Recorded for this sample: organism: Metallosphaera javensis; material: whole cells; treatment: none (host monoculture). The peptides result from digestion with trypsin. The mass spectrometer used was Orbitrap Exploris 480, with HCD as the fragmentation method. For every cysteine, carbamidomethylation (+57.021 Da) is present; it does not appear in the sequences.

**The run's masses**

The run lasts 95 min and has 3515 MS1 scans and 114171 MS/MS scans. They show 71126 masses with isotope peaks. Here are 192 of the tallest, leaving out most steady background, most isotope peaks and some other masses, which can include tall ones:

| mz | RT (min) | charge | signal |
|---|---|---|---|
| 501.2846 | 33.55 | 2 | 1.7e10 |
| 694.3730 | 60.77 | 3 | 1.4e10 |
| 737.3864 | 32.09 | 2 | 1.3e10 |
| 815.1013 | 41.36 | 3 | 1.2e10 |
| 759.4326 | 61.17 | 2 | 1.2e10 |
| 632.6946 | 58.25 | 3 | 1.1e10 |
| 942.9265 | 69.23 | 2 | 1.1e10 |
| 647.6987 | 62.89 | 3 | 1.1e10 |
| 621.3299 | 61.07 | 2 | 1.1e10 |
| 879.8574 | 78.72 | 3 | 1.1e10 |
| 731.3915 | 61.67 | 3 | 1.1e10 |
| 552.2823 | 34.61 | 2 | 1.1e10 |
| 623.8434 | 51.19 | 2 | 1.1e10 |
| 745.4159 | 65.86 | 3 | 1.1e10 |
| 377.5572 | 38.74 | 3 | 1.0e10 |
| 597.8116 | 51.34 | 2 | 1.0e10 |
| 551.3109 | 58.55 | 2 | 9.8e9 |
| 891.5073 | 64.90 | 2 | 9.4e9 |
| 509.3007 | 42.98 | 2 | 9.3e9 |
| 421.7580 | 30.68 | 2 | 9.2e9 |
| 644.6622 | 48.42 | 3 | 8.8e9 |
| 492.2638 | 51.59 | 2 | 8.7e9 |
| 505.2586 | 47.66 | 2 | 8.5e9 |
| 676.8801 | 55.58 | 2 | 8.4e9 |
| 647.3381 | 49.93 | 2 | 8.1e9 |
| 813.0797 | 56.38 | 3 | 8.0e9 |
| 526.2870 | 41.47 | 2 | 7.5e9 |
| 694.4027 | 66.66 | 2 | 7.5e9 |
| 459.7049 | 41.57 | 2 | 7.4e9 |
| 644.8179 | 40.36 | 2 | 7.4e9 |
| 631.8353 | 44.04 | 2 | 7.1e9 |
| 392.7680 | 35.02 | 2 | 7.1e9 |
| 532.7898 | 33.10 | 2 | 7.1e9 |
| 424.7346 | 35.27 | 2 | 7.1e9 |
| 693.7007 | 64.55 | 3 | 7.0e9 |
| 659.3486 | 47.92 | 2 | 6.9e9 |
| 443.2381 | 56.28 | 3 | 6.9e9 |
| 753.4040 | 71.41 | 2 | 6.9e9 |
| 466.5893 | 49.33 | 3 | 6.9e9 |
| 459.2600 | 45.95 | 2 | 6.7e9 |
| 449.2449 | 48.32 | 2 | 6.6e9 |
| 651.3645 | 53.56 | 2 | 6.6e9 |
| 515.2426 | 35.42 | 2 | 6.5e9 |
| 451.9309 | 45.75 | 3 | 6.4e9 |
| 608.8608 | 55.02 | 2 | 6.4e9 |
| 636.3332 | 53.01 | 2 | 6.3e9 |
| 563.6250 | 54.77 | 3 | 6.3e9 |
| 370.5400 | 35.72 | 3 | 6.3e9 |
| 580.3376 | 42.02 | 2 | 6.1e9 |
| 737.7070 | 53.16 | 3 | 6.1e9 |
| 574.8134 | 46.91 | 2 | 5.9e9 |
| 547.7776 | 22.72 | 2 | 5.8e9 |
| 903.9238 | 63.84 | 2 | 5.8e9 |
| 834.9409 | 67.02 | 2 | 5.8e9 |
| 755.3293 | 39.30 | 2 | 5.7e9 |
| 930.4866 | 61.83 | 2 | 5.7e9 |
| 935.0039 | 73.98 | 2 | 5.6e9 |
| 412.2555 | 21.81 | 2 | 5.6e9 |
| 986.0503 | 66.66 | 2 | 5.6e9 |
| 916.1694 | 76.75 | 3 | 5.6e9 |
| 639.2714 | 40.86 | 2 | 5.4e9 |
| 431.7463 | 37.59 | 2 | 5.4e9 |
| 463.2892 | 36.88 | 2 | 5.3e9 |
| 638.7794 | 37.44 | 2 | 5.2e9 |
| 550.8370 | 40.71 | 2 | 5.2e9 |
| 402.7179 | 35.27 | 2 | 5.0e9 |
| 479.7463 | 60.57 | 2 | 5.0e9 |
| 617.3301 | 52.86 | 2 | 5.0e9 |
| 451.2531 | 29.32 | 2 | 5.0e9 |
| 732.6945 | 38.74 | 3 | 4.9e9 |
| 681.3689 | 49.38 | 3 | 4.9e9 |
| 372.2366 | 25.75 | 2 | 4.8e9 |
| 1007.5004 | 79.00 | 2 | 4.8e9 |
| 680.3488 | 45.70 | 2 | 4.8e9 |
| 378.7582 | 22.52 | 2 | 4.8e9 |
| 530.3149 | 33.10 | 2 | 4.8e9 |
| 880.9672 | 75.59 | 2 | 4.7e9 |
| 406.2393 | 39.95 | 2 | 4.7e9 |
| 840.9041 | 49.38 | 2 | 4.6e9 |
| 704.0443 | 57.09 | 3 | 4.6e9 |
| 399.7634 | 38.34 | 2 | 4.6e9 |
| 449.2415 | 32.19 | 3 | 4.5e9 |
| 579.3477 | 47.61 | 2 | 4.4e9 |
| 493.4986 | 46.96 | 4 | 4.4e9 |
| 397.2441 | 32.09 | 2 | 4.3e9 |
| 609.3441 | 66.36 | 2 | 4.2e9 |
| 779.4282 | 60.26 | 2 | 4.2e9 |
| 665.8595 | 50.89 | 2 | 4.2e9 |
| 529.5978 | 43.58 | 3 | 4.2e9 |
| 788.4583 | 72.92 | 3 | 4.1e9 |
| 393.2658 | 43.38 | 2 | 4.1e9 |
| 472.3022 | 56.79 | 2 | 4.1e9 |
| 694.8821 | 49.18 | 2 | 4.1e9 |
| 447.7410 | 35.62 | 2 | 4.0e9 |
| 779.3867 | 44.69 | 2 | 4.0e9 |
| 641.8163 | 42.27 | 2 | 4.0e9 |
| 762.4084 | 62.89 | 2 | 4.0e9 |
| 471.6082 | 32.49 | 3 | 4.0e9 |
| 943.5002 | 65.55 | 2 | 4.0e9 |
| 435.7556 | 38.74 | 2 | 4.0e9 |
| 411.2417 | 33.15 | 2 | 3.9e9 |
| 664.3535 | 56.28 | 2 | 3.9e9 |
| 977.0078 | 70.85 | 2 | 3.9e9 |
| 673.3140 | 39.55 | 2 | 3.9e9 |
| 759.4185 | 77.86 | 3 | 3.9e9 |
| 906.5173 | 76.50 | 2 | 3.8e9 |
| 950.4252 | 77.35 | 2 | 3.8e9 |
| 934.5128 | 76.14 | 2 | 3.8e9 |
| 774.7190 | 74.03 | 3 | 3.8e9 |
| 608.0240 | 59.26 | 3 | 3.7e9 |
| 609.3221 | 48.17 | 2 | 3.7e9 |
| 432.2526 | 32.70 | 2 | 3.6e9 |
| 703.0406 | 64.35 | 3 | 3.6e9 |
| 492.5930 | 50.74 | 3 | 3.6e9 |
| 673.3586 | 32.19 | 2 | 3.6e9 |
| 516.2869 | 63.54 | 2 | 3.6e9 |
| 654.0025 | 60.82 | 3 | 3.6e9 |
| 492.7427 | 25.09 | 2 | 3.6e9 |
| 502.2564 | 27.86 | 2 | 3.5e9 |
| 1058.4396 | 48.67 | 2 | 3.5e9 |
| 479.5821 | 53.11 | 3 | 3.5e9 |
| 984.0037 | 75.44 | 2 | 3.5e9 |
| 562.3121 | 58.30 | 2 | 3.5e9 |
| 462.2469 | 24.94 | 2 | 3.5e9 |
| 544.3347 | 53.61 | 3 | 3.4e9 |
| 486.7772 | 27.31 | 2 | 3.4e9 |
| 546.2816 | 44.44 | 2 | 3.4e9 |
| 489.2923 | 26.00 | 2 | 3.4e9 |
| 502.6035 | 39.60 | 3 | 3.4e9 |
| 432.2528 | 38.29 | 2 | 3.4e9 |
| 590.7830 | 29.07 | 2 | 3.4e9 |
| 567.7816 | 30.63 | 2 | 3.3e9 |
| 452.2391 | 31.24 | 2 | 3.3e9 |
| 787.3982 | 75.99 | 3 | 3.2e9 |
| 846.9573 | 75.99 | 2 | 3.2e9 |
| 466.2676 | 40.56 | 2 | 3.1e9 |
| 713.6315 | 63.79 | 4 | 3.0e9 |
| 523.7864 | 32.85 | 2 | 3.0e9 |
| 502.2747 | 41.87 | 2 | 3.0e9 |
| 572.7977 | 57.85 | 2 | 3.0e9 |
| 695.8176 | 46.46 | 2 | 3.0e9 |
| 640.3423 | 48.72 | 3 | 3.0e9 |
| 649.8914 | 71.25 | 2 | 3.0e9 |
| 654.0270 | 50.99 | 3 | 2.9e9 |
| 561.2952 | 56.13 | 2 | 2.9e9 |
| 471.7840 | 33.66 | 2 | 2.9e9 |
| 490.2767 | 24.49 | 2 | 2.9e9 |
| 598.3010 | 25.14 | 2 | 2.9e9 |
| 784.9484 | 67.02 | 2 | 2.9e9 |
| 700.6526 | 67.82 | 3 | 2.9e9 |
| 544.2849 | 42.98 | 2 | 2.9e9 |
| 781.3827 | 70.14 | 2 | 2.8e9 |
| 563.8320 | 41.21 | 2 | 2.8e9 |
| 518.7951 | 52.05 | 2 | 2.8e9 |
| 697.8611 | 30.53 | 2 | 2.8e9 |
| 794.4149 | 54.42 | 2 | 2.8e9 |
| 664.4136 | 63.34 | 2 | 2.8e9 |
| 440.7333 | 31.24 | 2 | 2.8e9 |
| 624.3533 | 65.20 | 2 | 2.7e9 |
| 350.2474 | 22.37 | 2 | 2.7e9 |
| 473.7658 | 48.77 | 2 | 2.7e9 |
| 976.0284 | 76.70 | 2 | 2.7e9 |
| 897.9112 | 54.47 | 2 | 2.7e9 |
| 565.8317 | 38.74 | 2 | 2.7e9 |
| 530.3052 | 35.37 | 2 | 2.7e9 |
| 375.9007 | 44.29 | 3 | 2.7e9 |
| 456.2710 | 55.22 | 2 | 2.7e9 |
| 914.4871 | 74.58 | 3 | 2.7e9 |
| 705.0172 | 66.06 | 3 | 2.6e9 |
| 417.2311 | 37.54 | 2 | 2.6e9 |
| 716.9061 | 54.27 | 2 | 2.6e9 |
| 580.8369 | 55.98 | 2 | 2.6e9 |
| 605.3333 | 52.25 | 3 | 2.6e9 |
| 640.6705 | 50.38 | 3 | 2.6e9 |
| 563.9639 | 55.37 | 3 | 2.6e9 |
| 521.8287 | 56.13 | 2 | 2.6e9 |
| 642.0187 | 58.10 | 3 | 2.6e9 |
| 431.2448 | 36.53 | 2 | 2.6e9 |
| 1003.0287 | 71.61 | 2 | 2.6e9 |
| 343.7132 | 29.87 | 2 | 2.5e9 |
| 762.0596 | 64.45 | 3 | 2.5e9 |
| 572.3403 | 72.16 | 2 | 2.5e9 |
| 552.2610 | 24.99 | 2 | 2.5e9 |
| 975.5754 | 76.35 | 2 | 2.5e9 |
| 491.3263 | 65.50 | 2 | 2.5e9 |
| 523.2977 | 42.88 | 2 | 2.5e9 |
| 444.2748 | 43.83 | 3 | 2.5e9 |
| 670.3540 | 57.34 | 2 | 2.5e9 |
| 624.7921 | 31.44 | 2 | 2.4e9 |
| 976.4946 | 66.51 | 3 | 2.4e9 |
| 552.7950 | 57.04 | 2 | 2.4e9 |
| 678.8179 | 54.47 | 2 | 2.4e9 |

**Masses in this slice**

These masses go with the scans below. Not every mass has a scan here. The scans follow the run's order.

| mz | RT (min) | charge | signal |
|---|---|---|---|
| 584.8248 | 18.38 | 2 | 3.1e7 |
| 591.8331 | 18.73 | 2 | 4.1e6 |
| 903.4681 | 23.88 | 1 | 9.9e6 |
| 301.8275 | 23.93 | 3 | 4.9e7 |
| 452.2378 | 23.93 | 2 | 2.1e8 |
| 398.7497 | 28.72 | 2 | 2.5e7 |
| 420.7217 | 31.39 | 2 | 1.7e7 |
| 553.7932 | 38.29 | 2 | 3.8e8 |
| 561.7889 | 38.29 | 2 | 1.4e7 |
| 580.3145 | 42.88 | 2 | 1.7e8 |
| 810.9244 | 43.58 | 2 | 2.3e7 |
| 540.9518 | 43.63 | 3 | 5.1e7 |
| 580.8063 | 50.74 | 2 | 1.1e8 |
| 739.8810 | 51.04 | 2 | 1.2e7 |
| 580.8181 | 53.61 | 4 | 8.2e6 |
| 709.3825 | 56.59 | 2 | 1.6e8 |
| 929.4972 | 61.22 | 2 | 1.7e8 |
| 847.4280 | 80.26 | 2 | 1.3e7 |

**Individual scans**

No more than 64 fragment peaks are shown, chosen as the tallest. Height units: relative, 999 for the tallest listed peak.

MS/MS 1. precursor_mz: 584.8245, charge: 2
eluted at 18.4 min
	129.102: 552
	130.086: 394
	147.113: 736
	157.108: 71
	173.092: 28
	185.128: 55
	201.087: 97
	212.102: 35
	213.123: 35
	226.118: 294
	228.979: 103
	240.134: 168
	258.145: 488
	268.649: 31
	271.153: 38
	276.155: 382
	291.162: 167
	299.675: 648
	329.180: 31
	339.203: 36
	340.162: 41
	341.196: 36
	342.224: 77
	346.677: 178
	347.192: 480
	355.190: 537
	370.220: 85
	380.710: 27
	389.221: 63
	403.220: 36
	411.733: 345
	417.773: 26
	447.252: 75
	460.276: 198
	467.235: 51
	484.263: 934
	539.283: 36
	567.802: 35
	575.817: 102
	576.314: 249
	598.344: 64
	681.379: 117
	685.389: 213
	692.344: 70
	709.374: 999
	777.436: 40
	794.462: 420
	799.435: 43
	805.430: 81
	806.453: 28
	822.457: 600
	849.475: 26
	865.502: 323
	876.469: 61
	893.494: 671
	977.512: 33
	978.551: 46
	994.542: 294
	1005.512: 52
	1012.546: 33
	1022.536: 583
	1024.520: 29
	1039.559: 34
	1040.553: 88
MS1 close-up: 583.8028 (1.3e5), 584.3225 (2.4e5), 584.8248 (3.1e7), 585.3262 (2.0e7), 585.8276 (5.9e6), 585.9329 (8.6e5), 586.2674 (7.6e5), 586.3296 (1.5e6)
Assignment: RNVNPQLAEK, probability 0.99
Fragment matches:
m/z 147.11: y1 +K
m/z 276.16: y2 +E
m/z 347.19: y3 +A
m/z 460.28: y4 +L
m/z 685.39: y6 +PQ
m/z 799.44: y7 +N
m/z 1012.55: y9 +NV
m/z 271.15: b2 +RN
m/z 370.22: b3 +V
m/z 484.26: b4 +N
m/z 291.16: b5^2 +P
m/z 709.37: b6 +Q
m/z 355.19: b6^2
m/z 822.46: b7 +L
m/z 411.73: b7^2
m/z 893.49: b8 +A
m/z 447.25: b8^2
m/z 1022.54: b9 +E
m/z 129.10: y1-18
m/z 130.09: y1-17
m/z 258.15: y2-18
m/z 329.18: y3-18
m/z 994.54: y9-18
m/z 467.24: b4-17
m/z 692.34: b6-17
m/z 346.68: b6-17^2
m/z 805.43: b7-17
m/z 403.22: b7-17^2
m/z 876.47: b8-17
m/z 1005.51: b9-17
m/z 342.22: a3
m/z 681.38: a6
m/z 794.46: a7
m/z 865.50: a8
m/z 575.82: prec-18^2
m/z 576.31: prec-17^2
m/z 173.09: int AE-28
m/z 185.13: int LA
m/z 201.09: int AE
m/z 212.10: int NP
m/z 226.12: int PQ
m/z 339.20: int PQL
m/z 340.16: int NPQ
m/z 539.28: int PQLAE

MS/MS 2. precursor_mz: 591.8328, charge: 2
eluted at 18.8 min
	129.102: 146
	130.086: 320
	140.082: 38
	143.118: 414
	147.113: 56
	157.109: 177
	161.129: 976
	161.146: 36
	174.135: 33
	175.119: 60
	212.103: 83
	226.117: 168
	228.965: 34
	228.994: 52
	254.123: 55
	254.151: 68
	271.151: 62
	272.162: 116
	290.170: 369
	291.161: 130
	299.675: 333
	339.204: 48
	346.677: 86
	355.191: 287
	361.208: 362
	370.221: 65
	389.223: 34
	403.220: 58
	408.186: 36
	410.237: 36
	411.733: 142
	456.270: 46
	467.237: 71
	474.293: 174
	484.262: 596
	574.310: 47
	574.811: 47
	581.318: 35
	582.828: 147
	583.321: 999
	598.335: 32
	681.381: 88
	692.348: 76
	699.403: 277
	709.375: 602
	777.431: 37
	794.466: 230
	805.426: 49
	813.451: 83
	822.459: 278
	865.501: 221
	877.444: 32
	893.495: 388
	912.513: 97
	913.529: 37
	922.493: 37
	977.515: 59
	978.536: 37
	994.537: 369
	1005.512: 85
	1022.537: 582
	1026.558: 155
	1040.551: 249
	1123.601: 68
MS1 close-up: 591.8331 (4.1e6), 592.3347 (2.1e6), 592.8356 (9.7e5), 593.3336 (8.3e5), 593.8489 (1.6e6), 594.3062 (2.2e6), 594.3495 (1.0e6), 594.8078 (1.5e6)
Relative to scan 1, the neutral mass is about 14.02 Da heavier. Shared peaks include that scan's b4, b5^2, b6, b6^2, b7, b7^2, b8 and b9. Moved by the same mass: scan 1's y1 to 161.13, y2 to 290.17, y3 to 361.21, y4 to 474.29, y6 to 699.40.
Assignment: RNVNPQLAEK[+14.0157], probability 0.90
Fragment matches:
m/z 161.13: y1 +K[+14.0157]
m/z 290.17: y2 +E
m/z 361.21: y3 +A
m/z 474.29: y4 +L
m/z 699.40: y6 +PQ
m/z 813.45: y7 +N
m/z 912.51: y8 +V
m/z 1026.56: y9 +N
m/z 271.15: b2 +RN
m/z 370.22: b3 +V
m/z 484.26: b4 +N
m/z 581.32: b5 +P
m/z 291.16: b5^2
m/z 709.38: b6 +Q
m/z 355.19: b6^2
m/z 822.46: b7 +L
m/z 411.73: b7^2
m/z 893.50: b8 +A
m/z 1022.54: b9 +E
m/z 143.12: y1-18
m/z 272.16: y2-18
m/z 254.12: b2-17
m/z 467.24: b4-17
m/z 692.35: b6-17
m/z 346.68: b6-17^2
m/z 805.43: b7-17
m/z 403.22: b7-17^2
m/z 1005.51: b9-17
m/z 456.27: a4
m/z 681.38: a6
m/z 794.47: a7
m/z 865.50: a8
m/z 994.54: a9
m/z 582.83: prec-18^2
m/z 583.32: prec-17^2
m/z 212.10: int NP
m/z 226.12: int PQ
m/z 339.20: int PQL
m/z 410.24: int PQLA

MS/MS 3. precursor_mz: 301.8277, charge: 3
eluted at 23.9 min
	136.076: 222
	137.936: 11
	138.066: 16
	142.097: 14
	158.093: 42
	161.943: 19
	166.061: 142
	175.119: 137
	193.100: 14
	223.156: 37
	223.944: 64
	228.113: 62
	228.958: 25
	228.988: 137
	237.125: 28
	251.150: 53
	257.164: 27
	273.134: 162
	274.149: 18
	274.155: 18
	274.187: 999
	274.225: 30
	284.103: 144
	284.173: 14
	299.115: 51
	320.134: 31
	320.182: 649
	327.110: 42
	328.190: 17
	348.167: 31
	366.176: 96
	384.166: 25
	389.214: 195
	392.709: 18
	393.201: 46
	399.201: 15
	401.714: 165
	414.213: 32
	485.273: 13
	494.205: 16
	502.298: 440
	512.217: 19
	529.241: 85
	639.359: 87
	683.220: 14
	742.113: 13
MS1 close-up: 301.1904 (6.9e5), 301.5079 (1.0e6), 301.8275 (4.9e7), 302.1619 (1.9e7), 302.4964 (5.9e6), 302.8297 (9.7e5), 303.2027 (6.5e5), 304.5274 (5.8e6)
Assignment: TYHLDVR, probability 0.99
Fragment matches:
m/z 175.12: y1 +R
m/z 274.19: y2 +V
m/z 389.21: y3 +D
m/z 502.30: y4 +L
m/z 639.36: y5 +H
m/z 320.18: y5^2
m/z 401.71: y6^2 +Y
m/z 158.09: y1-17
m/z 257.16: y2-17
m/z 485.27: y4-17
m/z 392.71: y6-18^2
m/z 393.20: y6-17^2
m/z 384.17: b3-18
m/z 237.13: a2
m/z 223.16: int HL-28
m/z 251.15: int HL
m/z 366.18: int HLD
m/z 414.21: int YHL
m/z 529.24: int YHLD
m/z 136.08: imm(Y)

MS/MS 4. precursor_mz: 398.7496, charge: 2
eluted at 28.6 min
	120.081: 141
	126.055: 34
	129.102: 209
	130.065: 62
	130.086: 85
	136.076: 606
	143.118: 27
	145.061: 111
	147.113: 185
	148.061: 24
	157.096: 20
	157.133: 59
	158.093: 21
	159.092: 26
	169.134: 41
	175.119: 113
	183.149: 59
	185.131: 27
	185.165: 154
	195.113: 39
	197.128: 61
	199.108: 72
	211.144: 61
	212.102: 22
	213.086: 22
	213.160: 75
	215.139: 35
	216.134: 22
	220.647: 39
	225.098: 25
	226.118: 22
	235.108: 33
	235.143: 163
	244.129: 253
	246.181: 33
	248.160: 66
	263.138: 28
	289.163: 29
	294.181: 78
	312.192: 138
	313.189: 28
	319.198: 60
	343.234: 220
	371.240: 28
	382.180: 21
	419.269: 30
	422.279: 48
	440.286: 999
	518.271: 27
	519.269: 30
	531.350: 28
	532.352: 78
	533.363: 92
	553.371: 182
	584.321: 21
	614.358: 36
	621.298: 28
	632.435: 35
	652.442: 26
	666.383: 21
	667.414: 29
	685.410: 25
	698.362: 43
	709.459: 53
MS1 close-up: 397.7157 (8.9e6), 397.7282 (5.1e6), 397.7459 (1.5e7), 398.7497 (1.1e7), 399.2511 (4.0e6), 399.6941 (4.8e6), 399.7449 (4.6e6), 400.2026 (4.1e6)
Assignment: SGVIPPVK, probability 0.99
Fragment matches:
m/z 147.11: y1 +K
m/z 246.18: y2 +V
m/z 343.23: y3 +P
m/z 440.29: y4 +P
m/z 220.65: y4^2
m/z 553.37: y5 +I
m/z 652.44: y6 +V
m/z 709.46: y7 +G
m/z 145.06: b2 +SG
m/z 244.13: b3 +V
m/z 129.10: y1-18
m/z 130.09: y1-17
m/z 422.28: y4-18
m/z 226.12: b3-18
m/z 216.13: a3
m/z 157.10: int GV
m/z 169.13: int PV-28
m/z 183.15: int IP-28
m/z 185.17: int VI-28
m/z 195.11: int PP
m/z 197.13: int PV
m/z 211.14: int IP
m/z 213.16: int VI
m/z 294.18: int PPV

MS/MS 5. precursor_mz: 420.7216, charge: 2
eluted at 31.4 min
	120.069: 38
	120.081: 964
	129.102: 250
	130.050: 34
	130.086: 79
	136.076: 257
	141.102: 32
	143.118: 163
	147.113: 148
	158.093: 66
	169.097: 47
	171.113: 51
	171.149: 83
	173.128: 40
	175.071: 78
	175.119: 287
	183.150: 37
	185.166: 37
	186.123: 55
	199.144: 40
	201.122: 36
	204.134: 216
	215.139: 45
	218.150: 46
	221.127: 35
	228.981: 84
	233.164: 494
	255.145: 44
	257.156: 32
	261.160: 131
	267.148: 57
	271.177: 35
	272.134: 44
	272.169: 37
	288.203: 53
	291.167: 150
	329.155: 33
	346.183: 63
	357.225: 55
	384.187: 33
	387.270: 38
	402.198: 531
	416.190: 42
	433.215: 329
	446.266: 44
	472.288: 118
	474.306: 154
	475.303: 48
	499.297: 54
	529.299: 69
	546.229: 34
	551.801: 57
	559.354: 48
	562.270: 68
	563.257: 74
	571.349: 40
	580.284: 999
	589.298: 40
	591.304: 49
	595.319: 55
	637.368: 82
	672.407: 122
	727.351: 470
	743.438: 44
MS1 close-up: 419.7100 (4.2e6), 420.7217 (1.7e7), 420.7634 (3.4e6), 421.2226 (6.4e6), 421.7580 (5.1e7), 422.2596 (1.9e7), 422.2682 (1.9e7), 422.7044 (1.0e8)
Assignment: IFFSGNR, probability 0.95
Fragment matches:
m/z 175.12: y1 +R
m/z 346.18: y3 +GN
m/z 433.22: y4 +S
m/z 580.28: y5 +F
m/z 727.35: y6 +F
m/z 261.16: b2 +IF
m/z 158.09: y1-17
m/z 272.13: y2-17
m/z 329.16: y3-17
m/z 416.19: y4-17
m/z 562.27: y5-18
m/z 563.26: y5-17
m/z 233.16: a2
m/z 120.08: imm(F)

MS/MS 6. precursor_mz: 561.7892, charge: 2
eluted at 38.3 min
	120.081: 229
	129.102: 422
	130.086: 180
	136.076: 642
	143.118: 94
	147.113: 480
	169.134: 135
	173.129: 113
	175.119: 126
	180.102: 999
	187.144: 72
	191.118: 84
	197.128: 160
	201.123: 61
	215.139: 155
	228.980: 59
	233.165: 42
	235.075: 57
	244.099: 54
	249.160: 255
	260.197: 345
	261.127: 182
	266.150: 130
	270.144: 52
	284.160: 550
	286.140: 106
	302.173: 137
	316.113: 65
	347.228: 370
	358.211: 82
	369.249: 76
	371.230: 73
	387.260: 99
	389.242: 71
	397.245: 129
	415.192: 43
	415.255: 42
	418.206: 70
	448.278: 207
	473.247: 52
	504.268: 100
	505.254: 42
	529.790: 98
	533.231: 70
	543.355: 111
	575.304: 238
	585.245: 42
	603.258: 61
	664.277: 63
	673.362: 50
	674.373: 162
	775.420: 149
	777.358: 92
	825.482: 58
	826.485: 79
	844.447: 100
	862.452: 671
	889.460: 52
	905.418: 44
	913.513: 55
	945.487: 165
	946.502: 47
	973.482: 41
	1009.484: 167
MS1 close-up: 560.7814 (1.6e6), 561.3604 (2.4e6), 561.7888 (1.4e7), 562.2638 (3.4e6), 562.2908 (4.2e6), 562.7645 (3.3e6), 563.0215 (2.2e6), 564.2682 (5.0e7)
Assignment: IM[+15.9949]STVADELK, probability 0.99
Fragment matches:
m/z 147.11: y1 +K
m/z 260.20: y2 +L
m/z 389.24: y3 +E
m/z 504.27: y4 +D
m/z 575.30: y5 +A
m/z 674.37: y6 +V
m/z 775.42: y7 +T
m/z 862.45: y8 +S
m/z 1009.48: y9 +M[+15.9949]
m/z 261.13: b2 +IM[+15.9949]
m/z 129.10: y1-18
m/z 130.09: y1-17
m/z 371.23: y3-18
m/z 844.45: y8-18
m/z 945.49: y9-64
m/z 197.13: b2-64
m/z 284.16: b3-64
m/z 529.79: prec-64^2
m/z 286.14: int VAD
m/z 316.11: int ADE

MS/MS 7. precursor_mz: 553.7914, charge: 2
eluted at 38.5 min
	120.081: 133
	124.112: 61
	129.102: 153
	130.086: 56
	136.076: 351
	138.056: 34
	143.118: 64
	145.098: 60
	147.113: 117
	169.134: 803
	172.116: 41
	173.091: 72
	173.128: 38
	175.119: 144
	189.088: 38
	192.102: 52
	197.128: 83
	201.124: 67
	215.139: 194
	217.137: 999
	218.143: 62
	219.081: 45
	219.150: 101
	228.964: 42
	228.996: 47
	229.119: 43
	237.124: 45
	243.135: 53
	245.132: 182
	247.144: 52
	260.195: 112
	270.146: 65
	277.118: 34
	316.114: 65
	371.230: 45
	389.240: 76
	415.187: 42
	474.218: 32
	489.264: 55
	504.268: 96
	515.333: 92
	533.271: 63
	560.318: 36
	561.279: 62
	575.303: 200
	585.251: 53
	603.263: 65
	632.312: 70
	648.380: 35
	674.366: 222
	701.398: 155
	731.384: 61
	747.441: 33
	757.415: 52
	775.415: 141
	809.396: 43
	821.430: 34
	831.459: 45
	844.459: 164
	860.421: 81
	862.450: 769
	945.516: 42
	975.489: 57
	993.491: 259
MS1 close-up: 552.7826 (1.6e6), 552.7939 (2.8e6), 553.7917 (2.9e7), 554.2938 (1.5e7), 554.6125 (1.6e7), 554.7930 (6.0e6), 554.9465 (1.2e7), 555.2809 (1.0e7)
Compared with scan 6, the neutral mass is about 16.00 Da lighter. Recurring here: scan 6's y1, y2, y3, y4, y5, y6, y7 and y8. Shifted by that mass: scan 6's b2 to 245.13, y9 to 993.49.
Assignment: IMSTVADELK, probability 0.99
Fragment matches:
m/z 147.11: y1 +K
m/z 260.20: y2 +L
m/z 389.24: y3 +E
m/z 504.27: y4 +D
m/z 575.30: y5 +A
m/z 674.37: y6 +V
m/z 775.42: y7 +T
m/z 862.45: y8 +S
m/z 993.49: y9 +M
m/z 245.13: b2 +IM
m/z 129.10: y1-18
m/z 130.09: y1-17
m/z 371.23: y3-18
m/z 757.42: y7-18
m/z 975.49: y9-18
m/z 217.14: a2
m/z 173.13: int TV-28
m/z 189.09: int ST
m/z 201.12: int TV
m/z 215.14: int EL-28
m/z 219.08: int MS
m/z 243.14: int EL
m/z 316.11: int ADE

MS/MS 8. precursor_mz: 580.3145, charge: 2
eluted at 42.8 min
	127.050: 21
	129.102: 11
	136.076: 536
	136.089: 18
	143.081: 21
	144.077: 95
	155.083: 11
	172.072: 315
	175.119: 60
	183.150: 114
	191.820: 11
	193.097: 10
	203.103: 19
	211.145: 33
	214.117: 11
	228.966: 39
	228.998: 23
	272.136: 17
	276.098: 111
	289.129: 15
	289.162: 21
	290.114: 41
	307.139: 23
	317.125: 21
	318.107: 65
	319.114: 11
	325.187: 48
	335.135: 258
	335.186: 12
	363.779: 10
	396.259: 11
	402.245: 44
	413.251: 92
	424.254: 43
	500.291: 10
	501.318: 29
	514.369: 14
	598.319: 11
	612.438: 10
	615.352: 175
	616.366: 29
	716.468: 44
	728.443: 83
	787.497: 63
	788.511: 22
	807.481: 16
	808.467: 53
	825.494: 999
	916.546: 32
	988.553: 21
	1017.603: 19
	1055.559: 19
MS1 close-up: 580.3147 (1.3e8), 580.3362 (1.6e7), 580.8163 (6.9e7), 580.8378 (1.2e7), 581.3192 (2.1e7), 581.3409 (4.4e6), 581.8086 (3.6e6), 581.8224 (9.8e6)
Assignment: NGYPINVLNR, probability 0.99
Fragment matches:
m/z 175.12: y1 +R
m/z 289.16: y2 +N
m/z 402.25: y3 +L
m/z 501.32: y4 +V
m/z 615.35: y5 +N
m/z 728.44: y6 +I
m/z 825.49: y7 +P
m/z 413.25: y7^2
m/z 988.55: y8 +Y
m/z 172.07: b2 +NG
m/z 335.14: b3 +Y
m/z 272.14: y2-17
m/z 808.47: y7-17
m/z 317.13: b3-18
m/z 318.11: b3-17
m/z 144.08: a2
m/z 307.14: a3
m/z 183.15: int PI-28
m/z 211.15: int PI
m/z 214.12: int NV
m/z 325.19: int PIN
m/z 424.25: int PINV
m/z 136.08: imm(Y)

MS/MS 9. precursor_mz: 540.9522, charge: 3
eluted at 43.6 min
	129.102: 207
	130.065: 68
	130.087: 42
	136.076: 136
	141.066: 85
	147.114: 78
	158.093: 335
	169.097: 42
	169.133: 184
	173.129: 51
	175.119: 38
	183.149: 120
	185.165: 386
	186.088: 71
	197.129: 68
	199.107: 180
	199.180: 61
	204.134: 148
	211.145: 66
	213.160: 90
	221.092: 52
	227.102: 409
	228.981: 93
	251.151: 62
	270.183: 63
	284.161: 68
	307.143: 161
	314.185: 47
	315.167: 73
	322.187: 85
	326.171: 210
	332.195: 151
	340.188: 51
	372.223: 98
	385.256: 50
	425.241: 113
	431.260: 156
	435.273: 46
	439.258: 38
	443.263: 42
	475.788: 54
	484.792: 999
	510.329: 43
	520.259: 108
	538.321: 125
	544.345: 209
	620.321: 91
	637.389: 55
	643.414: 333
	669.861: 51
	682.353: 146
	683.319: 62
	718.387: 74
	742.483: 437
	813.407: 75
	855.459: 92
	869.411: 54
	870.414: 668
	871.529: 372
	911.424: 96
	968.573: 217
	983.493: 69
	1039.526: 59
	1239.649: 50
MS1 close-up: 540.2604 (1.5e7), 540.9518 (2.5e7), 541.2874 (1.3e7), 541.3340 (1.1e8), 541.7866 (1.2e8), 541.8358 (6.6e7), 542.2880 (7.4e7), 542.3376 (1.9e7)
Assignment: NAPVSIKDLYNVCK, probability 0.99
Fragment matches:
m/z 147.11: y1 +K
m/z 307.14: y2 +C
m/z 520.26: y4 +NV
m/z 683.32: y5 +Y
m/z 911.42: y7 +DL
m/z 1039.53: y8 +K
m/z 1239.65: y10 +SI
m/z 620.32: y10^2
m/z 669.86: y11^2 +V
m/z 718.39: y12^2 +P
m/z 186.09: b2 +NA
m/z 129.10: y1-18
m/z 130.09: y1-17
m/z 158.09: a2
m/z 136.08: imm(Y)

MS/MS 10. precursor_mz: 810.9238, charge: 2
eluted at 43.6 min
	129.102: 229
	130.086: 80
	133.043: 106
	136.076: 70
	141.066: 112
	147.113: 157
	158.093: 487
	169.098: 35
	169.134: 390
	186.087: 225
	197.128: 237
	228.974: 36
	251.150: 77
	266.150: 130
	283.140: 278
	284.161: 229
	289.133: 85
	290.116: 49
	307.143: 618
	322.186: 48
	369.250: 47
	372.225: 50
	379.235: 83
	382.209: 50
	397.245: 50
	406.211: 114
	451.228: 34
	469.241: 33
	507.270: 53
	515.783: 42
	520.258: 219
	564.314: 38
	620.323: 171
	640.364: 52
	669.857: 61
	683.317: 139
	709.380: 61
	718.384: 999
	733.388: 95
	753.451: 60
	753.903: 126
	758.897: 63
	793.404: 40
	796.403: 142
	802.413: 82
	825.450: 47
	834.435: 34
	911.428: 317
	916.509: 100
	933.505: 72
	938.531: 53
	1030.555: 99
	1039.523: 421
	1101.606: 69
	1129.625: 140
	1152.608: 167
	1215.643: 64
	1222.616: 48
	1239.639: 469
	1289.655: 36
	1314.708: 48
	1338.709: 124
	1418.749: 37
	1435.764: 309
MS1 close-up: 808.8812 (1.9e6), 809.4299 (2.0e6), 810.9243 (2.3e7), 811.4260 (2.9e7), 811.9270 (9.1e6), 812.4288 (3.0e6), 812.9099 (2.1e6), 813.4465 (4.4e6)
The same neutral mass as scan 9, in a different charge state and at about the same time. Shared peaks include scan 9's y4, y5, y7, y8, y10, y10^2, y11^2 and y12^2.
Assignment: NAPVSIKDLYNVCK, probability 0.99
Fragment matches:
m/z 147.11: y1 +K
m/z 307.14: y2 +C
m/z 406.21: y3 +V
m/z 520.26: y4 +N
m/z 683.32: y5 +Y
m/z 796.40: y6 +L
m/z 911.43: y7 +D
m/z 1039.52: y8 +K
m/z 1152.61: y9 +I
m/z 1239.64: y10 +S
m/z 620.32: y10^2
m/z 1338.71: y11 +V
m/z 669.86: y11^2
m/z 1435.76: y12 +P
m/z 718.38: y12^2
m/z 753.90: y13^2 +A
m/z 186.09: b2 +NA
m/z 283.14: b3 +P
m/z 382.21: b4 +V
m/z 469.24: b5 +S
m/z 825.45: b8 +IKD
m/z 938.53: b9 +L
m/z 1215.64: b11 +YN
m/z 1314.71: b12 +V
m/z 129.10: y1-18
m/z 130.09: y1-17
m/z 289.13: y2-18
m/z 290.12: y2-17
m/z 1222.62: y10-17
m/z 709.38: y12-18^2
m/z 451.23: b5-18
m/z 564.31: b6-18
m/z 158.09: a2
m/z 802.41: prec-17^2
m/z 169.10: int AP
m/z 169.13: int PV-28
m/z 197.13: int PV
m/z 266.15: int PVS-18
m/z 284.16: int PVS
m/z 397.25: int PVSI
m/z 640.36: int PVSIKD
m/z 133.04: imm(C(cam))
m/z 136.08: imm(Y)

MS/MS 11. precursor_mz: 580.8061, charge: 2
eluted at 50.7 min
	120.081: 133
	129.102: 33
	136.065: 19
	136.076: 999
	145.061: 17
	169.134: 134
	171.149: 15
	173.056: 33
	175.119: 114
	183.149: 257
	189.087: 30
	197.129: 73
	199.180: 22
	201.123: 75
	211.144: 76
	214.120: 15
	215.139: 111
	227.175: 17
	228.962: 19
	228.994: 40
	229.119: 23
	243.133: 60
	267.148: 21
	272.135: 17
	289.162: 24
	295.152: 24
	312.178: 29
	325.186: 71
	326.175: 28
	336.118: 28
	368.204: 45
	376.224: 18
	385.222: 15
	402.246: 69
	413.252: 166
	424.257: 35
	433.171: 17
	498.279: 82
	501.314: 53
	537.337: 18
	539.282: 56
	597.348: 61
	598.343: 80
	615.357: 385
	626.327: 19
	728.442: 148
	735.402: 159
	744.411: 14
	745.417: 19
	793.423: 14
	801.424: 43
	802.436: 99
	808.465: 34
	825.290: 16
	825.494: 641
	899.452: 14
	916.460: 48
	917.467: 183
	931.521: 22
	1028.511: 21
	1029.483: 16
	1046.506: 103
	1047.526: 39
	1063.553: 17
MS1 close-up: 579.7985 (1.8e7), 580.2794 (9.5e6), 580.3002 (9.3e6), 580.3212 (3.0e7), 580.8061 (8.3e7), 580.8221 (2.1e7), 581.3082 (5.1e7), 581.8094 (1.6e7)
Relative to scan 8, this peptide measures about 0.98 Da heavier. Recurring here: that scan's y1, y2, y3, y4, y5, y6, y7 and y7^2. Shifted by that mass: scan 8's b2 to 173.06, b3 to 336.12.
Assignment: N[+0.9840]GYPINVLNR, probability 0.98
Fragment matches:
m/z 175.12: y1 +R
m/z 289.16: y2 +N
m/z 402.25: y3 +L
m/z 501.31: y4 +V
m/z 615.36: y5 +N
m/z 728.44: y6 +I
m/z 825.49: y7 +P
m/z 413.25: y7^2
m/z 173.06: b2 +N[+0.9840]G
m/z 336.12: b3 +Y
m/z 433.17: b4 +P
m/z 272.14: y2-17
m/z 385.22: y3-17
m/z 808.47: y7-17
m/z 145.06: a2
m/z 183.15: int PI-28
m/z 211.14: int PI
m/z 214.12: int NV
m/z 325.19: int PIN
m/z 424.26: int PINV
m/z 537.34: int PINVL
m/z 136.08: imm(Y)

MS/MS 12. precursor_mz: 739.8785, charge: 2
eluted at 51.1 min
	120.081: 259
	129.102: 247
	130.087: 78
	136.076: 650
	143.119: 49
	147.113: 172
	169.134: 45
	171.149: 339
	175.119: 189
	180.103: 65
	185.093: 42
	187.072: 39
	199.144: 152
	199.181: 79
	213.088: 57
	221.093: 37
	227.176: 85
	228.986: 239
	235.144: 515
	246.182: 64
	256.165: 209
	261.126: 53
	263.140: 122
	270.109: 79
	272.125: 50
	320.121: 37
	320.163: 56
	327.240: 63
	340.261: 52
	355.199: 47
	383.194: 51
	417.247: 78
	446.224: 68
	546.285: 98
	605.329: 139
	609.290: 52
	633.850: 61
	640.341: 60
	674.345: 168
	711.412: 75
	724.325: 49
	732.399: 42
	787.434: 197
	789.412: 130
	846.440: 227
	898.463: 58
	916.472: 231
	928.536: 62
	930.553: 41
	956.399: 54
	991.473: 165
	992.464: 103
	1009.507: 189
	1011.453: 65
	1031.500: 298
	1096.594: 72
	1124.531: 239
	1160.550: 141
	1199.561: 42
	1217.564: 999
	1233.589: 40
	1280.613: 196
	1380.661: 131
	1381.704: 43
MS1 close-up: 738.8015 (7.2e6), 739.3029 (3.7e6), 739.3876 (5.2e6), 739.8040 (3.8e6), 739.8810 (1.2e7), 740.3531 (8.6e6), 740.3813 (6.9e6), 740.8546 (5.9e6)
Assignment: VVGVDYGPSPDFVK, probability 0.99
Fragment matches:
m/z 147.11: y1 +K
m/z 246.18: y2 +V
m/z 605.33: y5 +PDF
m/z 789.41: y7 +PS
m/z 846.44: y8 +G
m/z 1009.51: y9 +Y
m/z 1124.53: y10 +D
m/z 1280.61: y12 +GV
m/z 199.14: b2 +VV
m/z 256.17: b3 +G
m/z 1233.59: b12
m/z 129.10: y1-18
m/z 130.09: y1-17
m/z 674.35: y6-18
m/z 991.47: y9-18
m/z 992.46: y9-17
m/z 171.15: a2
m/z 272.13: int GVD
m/z 120.08: imm(F)
m/z 136.08: imm(Y)

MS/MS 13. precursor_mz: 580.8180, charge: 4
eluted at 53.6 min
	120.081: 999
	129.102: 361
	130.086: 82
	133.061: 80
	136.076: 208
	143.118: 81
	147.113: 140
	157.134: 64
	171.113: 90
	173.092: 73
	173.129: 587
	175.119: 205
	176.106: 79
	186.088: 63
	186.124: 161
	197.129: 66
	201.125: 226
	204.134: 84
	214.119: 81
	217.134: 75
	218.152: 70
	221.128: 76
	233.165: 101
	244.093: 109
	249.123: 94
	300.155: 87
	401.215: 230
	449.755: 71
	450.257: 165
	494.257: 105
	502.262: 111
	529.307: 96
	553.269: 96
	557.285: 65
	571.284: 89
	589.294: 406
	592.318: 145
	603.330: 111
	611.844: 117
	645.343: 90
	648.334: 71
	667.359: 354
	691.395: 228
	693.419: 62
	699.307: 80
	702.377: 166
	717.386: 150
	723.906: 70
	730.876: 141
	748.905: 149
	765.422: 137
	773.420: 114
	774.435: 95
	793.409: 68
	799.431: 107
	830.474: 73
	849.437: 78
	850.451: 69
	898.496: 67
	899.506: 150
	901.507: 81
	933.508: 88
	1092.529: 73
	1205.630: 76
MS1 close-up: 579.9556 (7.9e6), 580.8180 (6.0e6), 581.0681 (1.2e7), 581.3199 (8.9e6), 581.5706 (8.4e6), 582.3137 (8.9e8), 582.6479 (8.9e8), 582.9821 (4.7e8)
Assignment: KIGEILGLHEDQLTALSTPER, probability 0.90
Fragment matches:
m/z 175.12: y1 +R
m/z 401.22: y3 +PE
m/z 502.26: y4 +T
m/z 589.29: y5 +S
m/z 702.38: y6 +L
m/z 773.42: y7 +A
m/z 603.33: b11^2
m/z 667.36: b12^2 +Q
m/z 723.91: b13^2 +L
m/z 774.44: b14^2 +T
m/z 571.28: y5-18
m/z 765.42: b14-18^2
m/z 300.16: int IGE

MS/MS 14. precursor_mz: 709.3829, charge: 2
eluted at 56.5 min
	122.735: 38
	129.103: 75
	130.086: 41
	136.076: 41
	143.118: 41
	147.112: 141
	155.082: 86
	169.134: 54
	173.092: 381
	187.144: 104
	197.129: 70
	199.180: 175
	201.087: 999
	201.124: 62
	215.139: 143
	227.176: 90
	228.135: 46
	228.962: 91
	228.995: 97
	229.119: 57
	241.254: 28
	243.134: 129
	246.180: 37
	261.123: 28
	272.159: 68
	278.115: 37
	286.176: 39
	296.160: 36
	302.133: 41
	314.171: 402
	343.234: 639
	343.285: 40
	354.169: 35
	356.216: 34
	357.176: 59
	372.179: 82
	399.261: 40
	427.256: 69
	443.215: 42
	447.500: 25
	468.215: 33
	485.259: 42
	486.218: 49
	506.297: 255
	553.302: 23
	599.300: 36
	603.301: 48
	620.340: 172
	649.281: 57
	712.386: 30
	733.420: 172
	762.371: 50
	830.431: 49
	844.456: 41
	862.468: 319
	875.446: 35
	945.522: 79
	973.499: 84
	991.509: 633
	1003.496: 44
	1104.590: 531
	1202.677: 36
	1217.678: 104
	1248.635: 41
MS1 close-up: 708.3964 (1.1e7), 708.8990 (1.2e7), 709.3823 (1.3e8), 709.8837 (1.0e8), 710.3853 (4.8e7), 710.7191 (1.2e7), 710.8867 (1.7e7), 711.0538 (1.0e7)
Assignment: AEILEELNYPVK, probability 0.99
Fragment matches:
m/z 147.11: y1 +K
m/z 246.18: y2 +V
m/z 343.23: y3 +P
m/z 506.30: y4 +Y
m/z 620.34: y5 +N
m/z 733.42: y6 +L
m/z 862.47: y7 +E
m/z 991.51: y8 +E
m/z 1104.59: y9 +L
m/z 1217.68: y10 +I
m/z 201.09: b2 +AE
m/z 314.17: b3 +I
m/z 427.26: b4 +L
m/z 129.10: y1-18
m/z 130.09: y1-17
m/z 844.46: y7-18
m/z 973.50: y8-18
m/z 296.16: b3-18
m/z 173.09: a2
m/z 286.18: a3
m/z 399.26: a4
m/z 169.13: int PV-28
m/z 197.13: int PV
m/z 199.18: int IL-28
m/z 215.14: int EI-28
m/z 227.18: int IL
m/z 228.14: int LN
m/z 243.13: int EI
m/z 261.12: int YP
m/z 278.12: int NY
m/z 356.22: int EIL
m/z 357.18: int ELN
m/z 372.18: int LEE
m/z 485.26: int EILE
m/z 486.22: int EELN
m/z 136.08: imm(Y)

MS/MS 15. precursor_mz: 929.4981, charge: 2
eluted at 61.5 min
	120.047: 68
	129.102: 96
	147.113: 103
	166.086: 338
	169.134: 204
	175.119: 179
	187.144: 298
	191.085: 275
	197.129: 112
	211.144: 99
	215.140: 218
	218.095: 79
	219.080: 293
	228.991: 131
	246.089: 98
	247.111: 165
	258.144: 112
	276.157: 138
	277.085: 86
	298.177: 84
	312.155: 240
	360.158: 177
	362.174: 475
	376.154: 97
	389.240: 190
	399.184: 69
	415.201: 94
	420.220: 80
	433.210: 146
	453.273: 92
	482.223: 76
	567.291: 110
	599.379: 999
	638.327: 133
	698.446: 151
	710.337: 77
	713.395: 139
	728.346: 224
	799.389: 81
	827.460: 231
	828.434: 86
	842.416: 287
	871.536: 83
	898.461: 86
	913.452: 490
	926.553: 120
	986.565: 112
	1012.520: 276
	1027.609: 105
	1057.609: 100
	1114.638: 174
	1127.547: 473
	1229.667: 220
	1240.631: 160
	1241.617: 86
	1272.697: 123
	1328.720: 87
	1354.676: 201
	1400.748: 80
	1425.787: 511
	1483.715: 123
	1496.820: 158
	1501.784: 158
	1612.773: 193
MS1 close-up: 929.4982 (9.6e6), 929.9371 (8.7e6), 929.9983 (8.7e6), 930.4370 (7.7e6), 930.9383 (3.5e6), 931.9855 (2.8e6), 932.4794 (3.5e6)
Assignment: TLM[+15.9949]APVDSTVEVPIIEK, probability 0.99
Fragment matches:
m/z 147.11: y1 +K
m/z 276.16: y2 +E
m/z 389.24: y3 +I
m/z 599.38: y5 +PI
m/z 698.45: y6 +V
m/z 926.55: y8 +VE
m/z 1027.61: y9 +T
m/z 1114.64: y10 +S
m/z 1229.67: y11 +D
m/z 1328.72: y12 +V
m/z 1425.79: y13 +P
m/z 713.40: y13^2
m/z 1496.82: y14 +A
m/z 215.14: b2 +TL
m/z 362.17: b3 +M[+15.9949]
m/z 433.21: b4 +A
m/z 129.10: y1-18
m/z 258.14: y2-18
m/z 197.13: b2-18
m/z 298.18: b3-64
m/z 415.20: b4-18
m/z 1241.62: b12-18
m/z 187.14: a2
m/z 191.09: int M[+15.9949]A-28
m/z 211.14: int PI
m/z 219.08: int M[+15.9949]A
m/z 312.16: int PVD
m/z 453.27: int PIIE
Another precursor seems to contribute: NMITGASQADAAILAVSAR/2 at m/z 930.49, with y1 175.12, b2 246.09, y9 871.54, y10 986.57, y11 1057.61, y13 1272.70, y15 1400.75

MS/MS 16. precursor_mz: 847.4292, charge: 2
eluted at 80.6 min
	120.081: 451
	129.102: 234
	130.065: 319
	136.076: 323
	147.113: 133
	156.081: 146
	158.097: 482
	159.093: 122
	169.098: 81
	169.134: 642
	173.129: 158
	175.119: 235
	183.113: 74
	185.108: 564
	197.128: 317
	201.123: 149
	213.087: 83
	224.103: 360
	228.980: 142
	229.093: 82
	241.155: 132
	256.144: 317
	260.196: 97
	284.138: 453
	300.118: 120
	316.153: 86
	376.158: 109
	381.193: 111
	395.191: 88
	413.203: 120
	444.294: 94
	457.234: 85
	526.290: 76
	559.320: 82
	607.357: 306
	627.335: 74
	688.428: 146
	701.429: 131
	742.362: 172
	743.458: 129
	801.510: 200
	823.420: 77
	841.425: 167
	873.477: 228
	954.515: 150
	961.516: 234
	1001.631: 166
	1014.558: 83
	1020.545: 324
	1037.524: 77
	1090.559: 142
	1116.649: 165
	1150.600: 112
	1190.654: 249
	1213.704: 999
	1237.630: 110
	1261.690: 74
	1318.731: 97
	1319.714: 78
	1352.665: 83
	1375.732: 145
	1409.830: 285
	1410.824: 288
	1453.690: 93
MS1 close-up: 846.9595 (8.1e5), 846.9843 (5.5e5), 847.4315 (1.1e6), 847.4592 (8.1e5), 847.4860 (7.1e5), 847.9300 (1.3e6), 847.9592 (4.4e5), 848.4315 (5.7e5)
Assignment: [+42.0106]-VVTDFESMALDVAVR, probability 0.90
Fragment matches:
m/z 175.12: y1 +R
m/z 444.29: y4 +VAV
m/z 559.32: y5 +D
m/z 961.52: y9
m/z 1090.56: y10 +E
m/z 1237.63: y11 +F
m/z 1352.67: y12 +D
m/z 1453.69: y13 +T
m/z 241.16: b2 +[+42.0106]-VV
m/z 457.23: b4 +TD
m/z 120.08: imm(F)
Another precursor seems to contribute: FGIGGAGLFGDLQALTR/2 at m/z 846.96, with y6 701.43, y8 873.48, y9 1020.55, y11 1190.65, y12 1261.69, y14 1375.73

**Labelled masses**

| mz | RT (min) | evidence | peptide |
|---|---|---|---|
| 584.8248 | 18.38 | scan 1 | RNVNPQLAEK |
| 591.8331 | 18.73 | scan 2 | RNVNPQLAEK[+14.0157] |
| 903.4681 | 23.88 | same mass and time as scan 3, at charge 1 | TYHLDVR |
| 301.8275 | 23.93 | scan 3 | TYHLDVR |
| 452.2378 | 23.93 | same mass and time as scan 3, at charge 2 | TYHLDVR |
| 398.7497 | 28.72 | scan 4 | SGVIPPVK |
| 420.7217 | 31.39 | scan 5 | IFFSGNR |
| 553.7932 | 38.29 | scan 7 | IMSTVADELK |
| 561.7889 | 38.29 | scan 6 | IM[+15.9949]STVADELK |
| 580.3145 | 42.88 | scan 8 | NGYPINVLNR |
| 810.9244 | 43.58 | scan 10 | NAPVSIKDLYNVCK |
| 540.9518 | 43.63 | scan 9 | NAPVSIKDLYNVCK |
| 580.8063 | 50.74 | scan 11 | N[+0.9840]GYPINVLNR |
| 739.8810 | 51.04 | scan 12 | VVGVDYGPSPDFVK |
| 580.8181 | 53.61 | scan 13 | KIGEILGLHEDQLTALSTPER |
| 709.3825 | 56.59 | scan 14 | AEILEELNYPVK |
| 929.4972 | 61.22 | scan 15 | TLM[+15.9949]APVDSTVEVPIIEK |
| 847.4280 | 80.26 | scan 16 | [+42.0106]-VVTDFESMALDVAVR |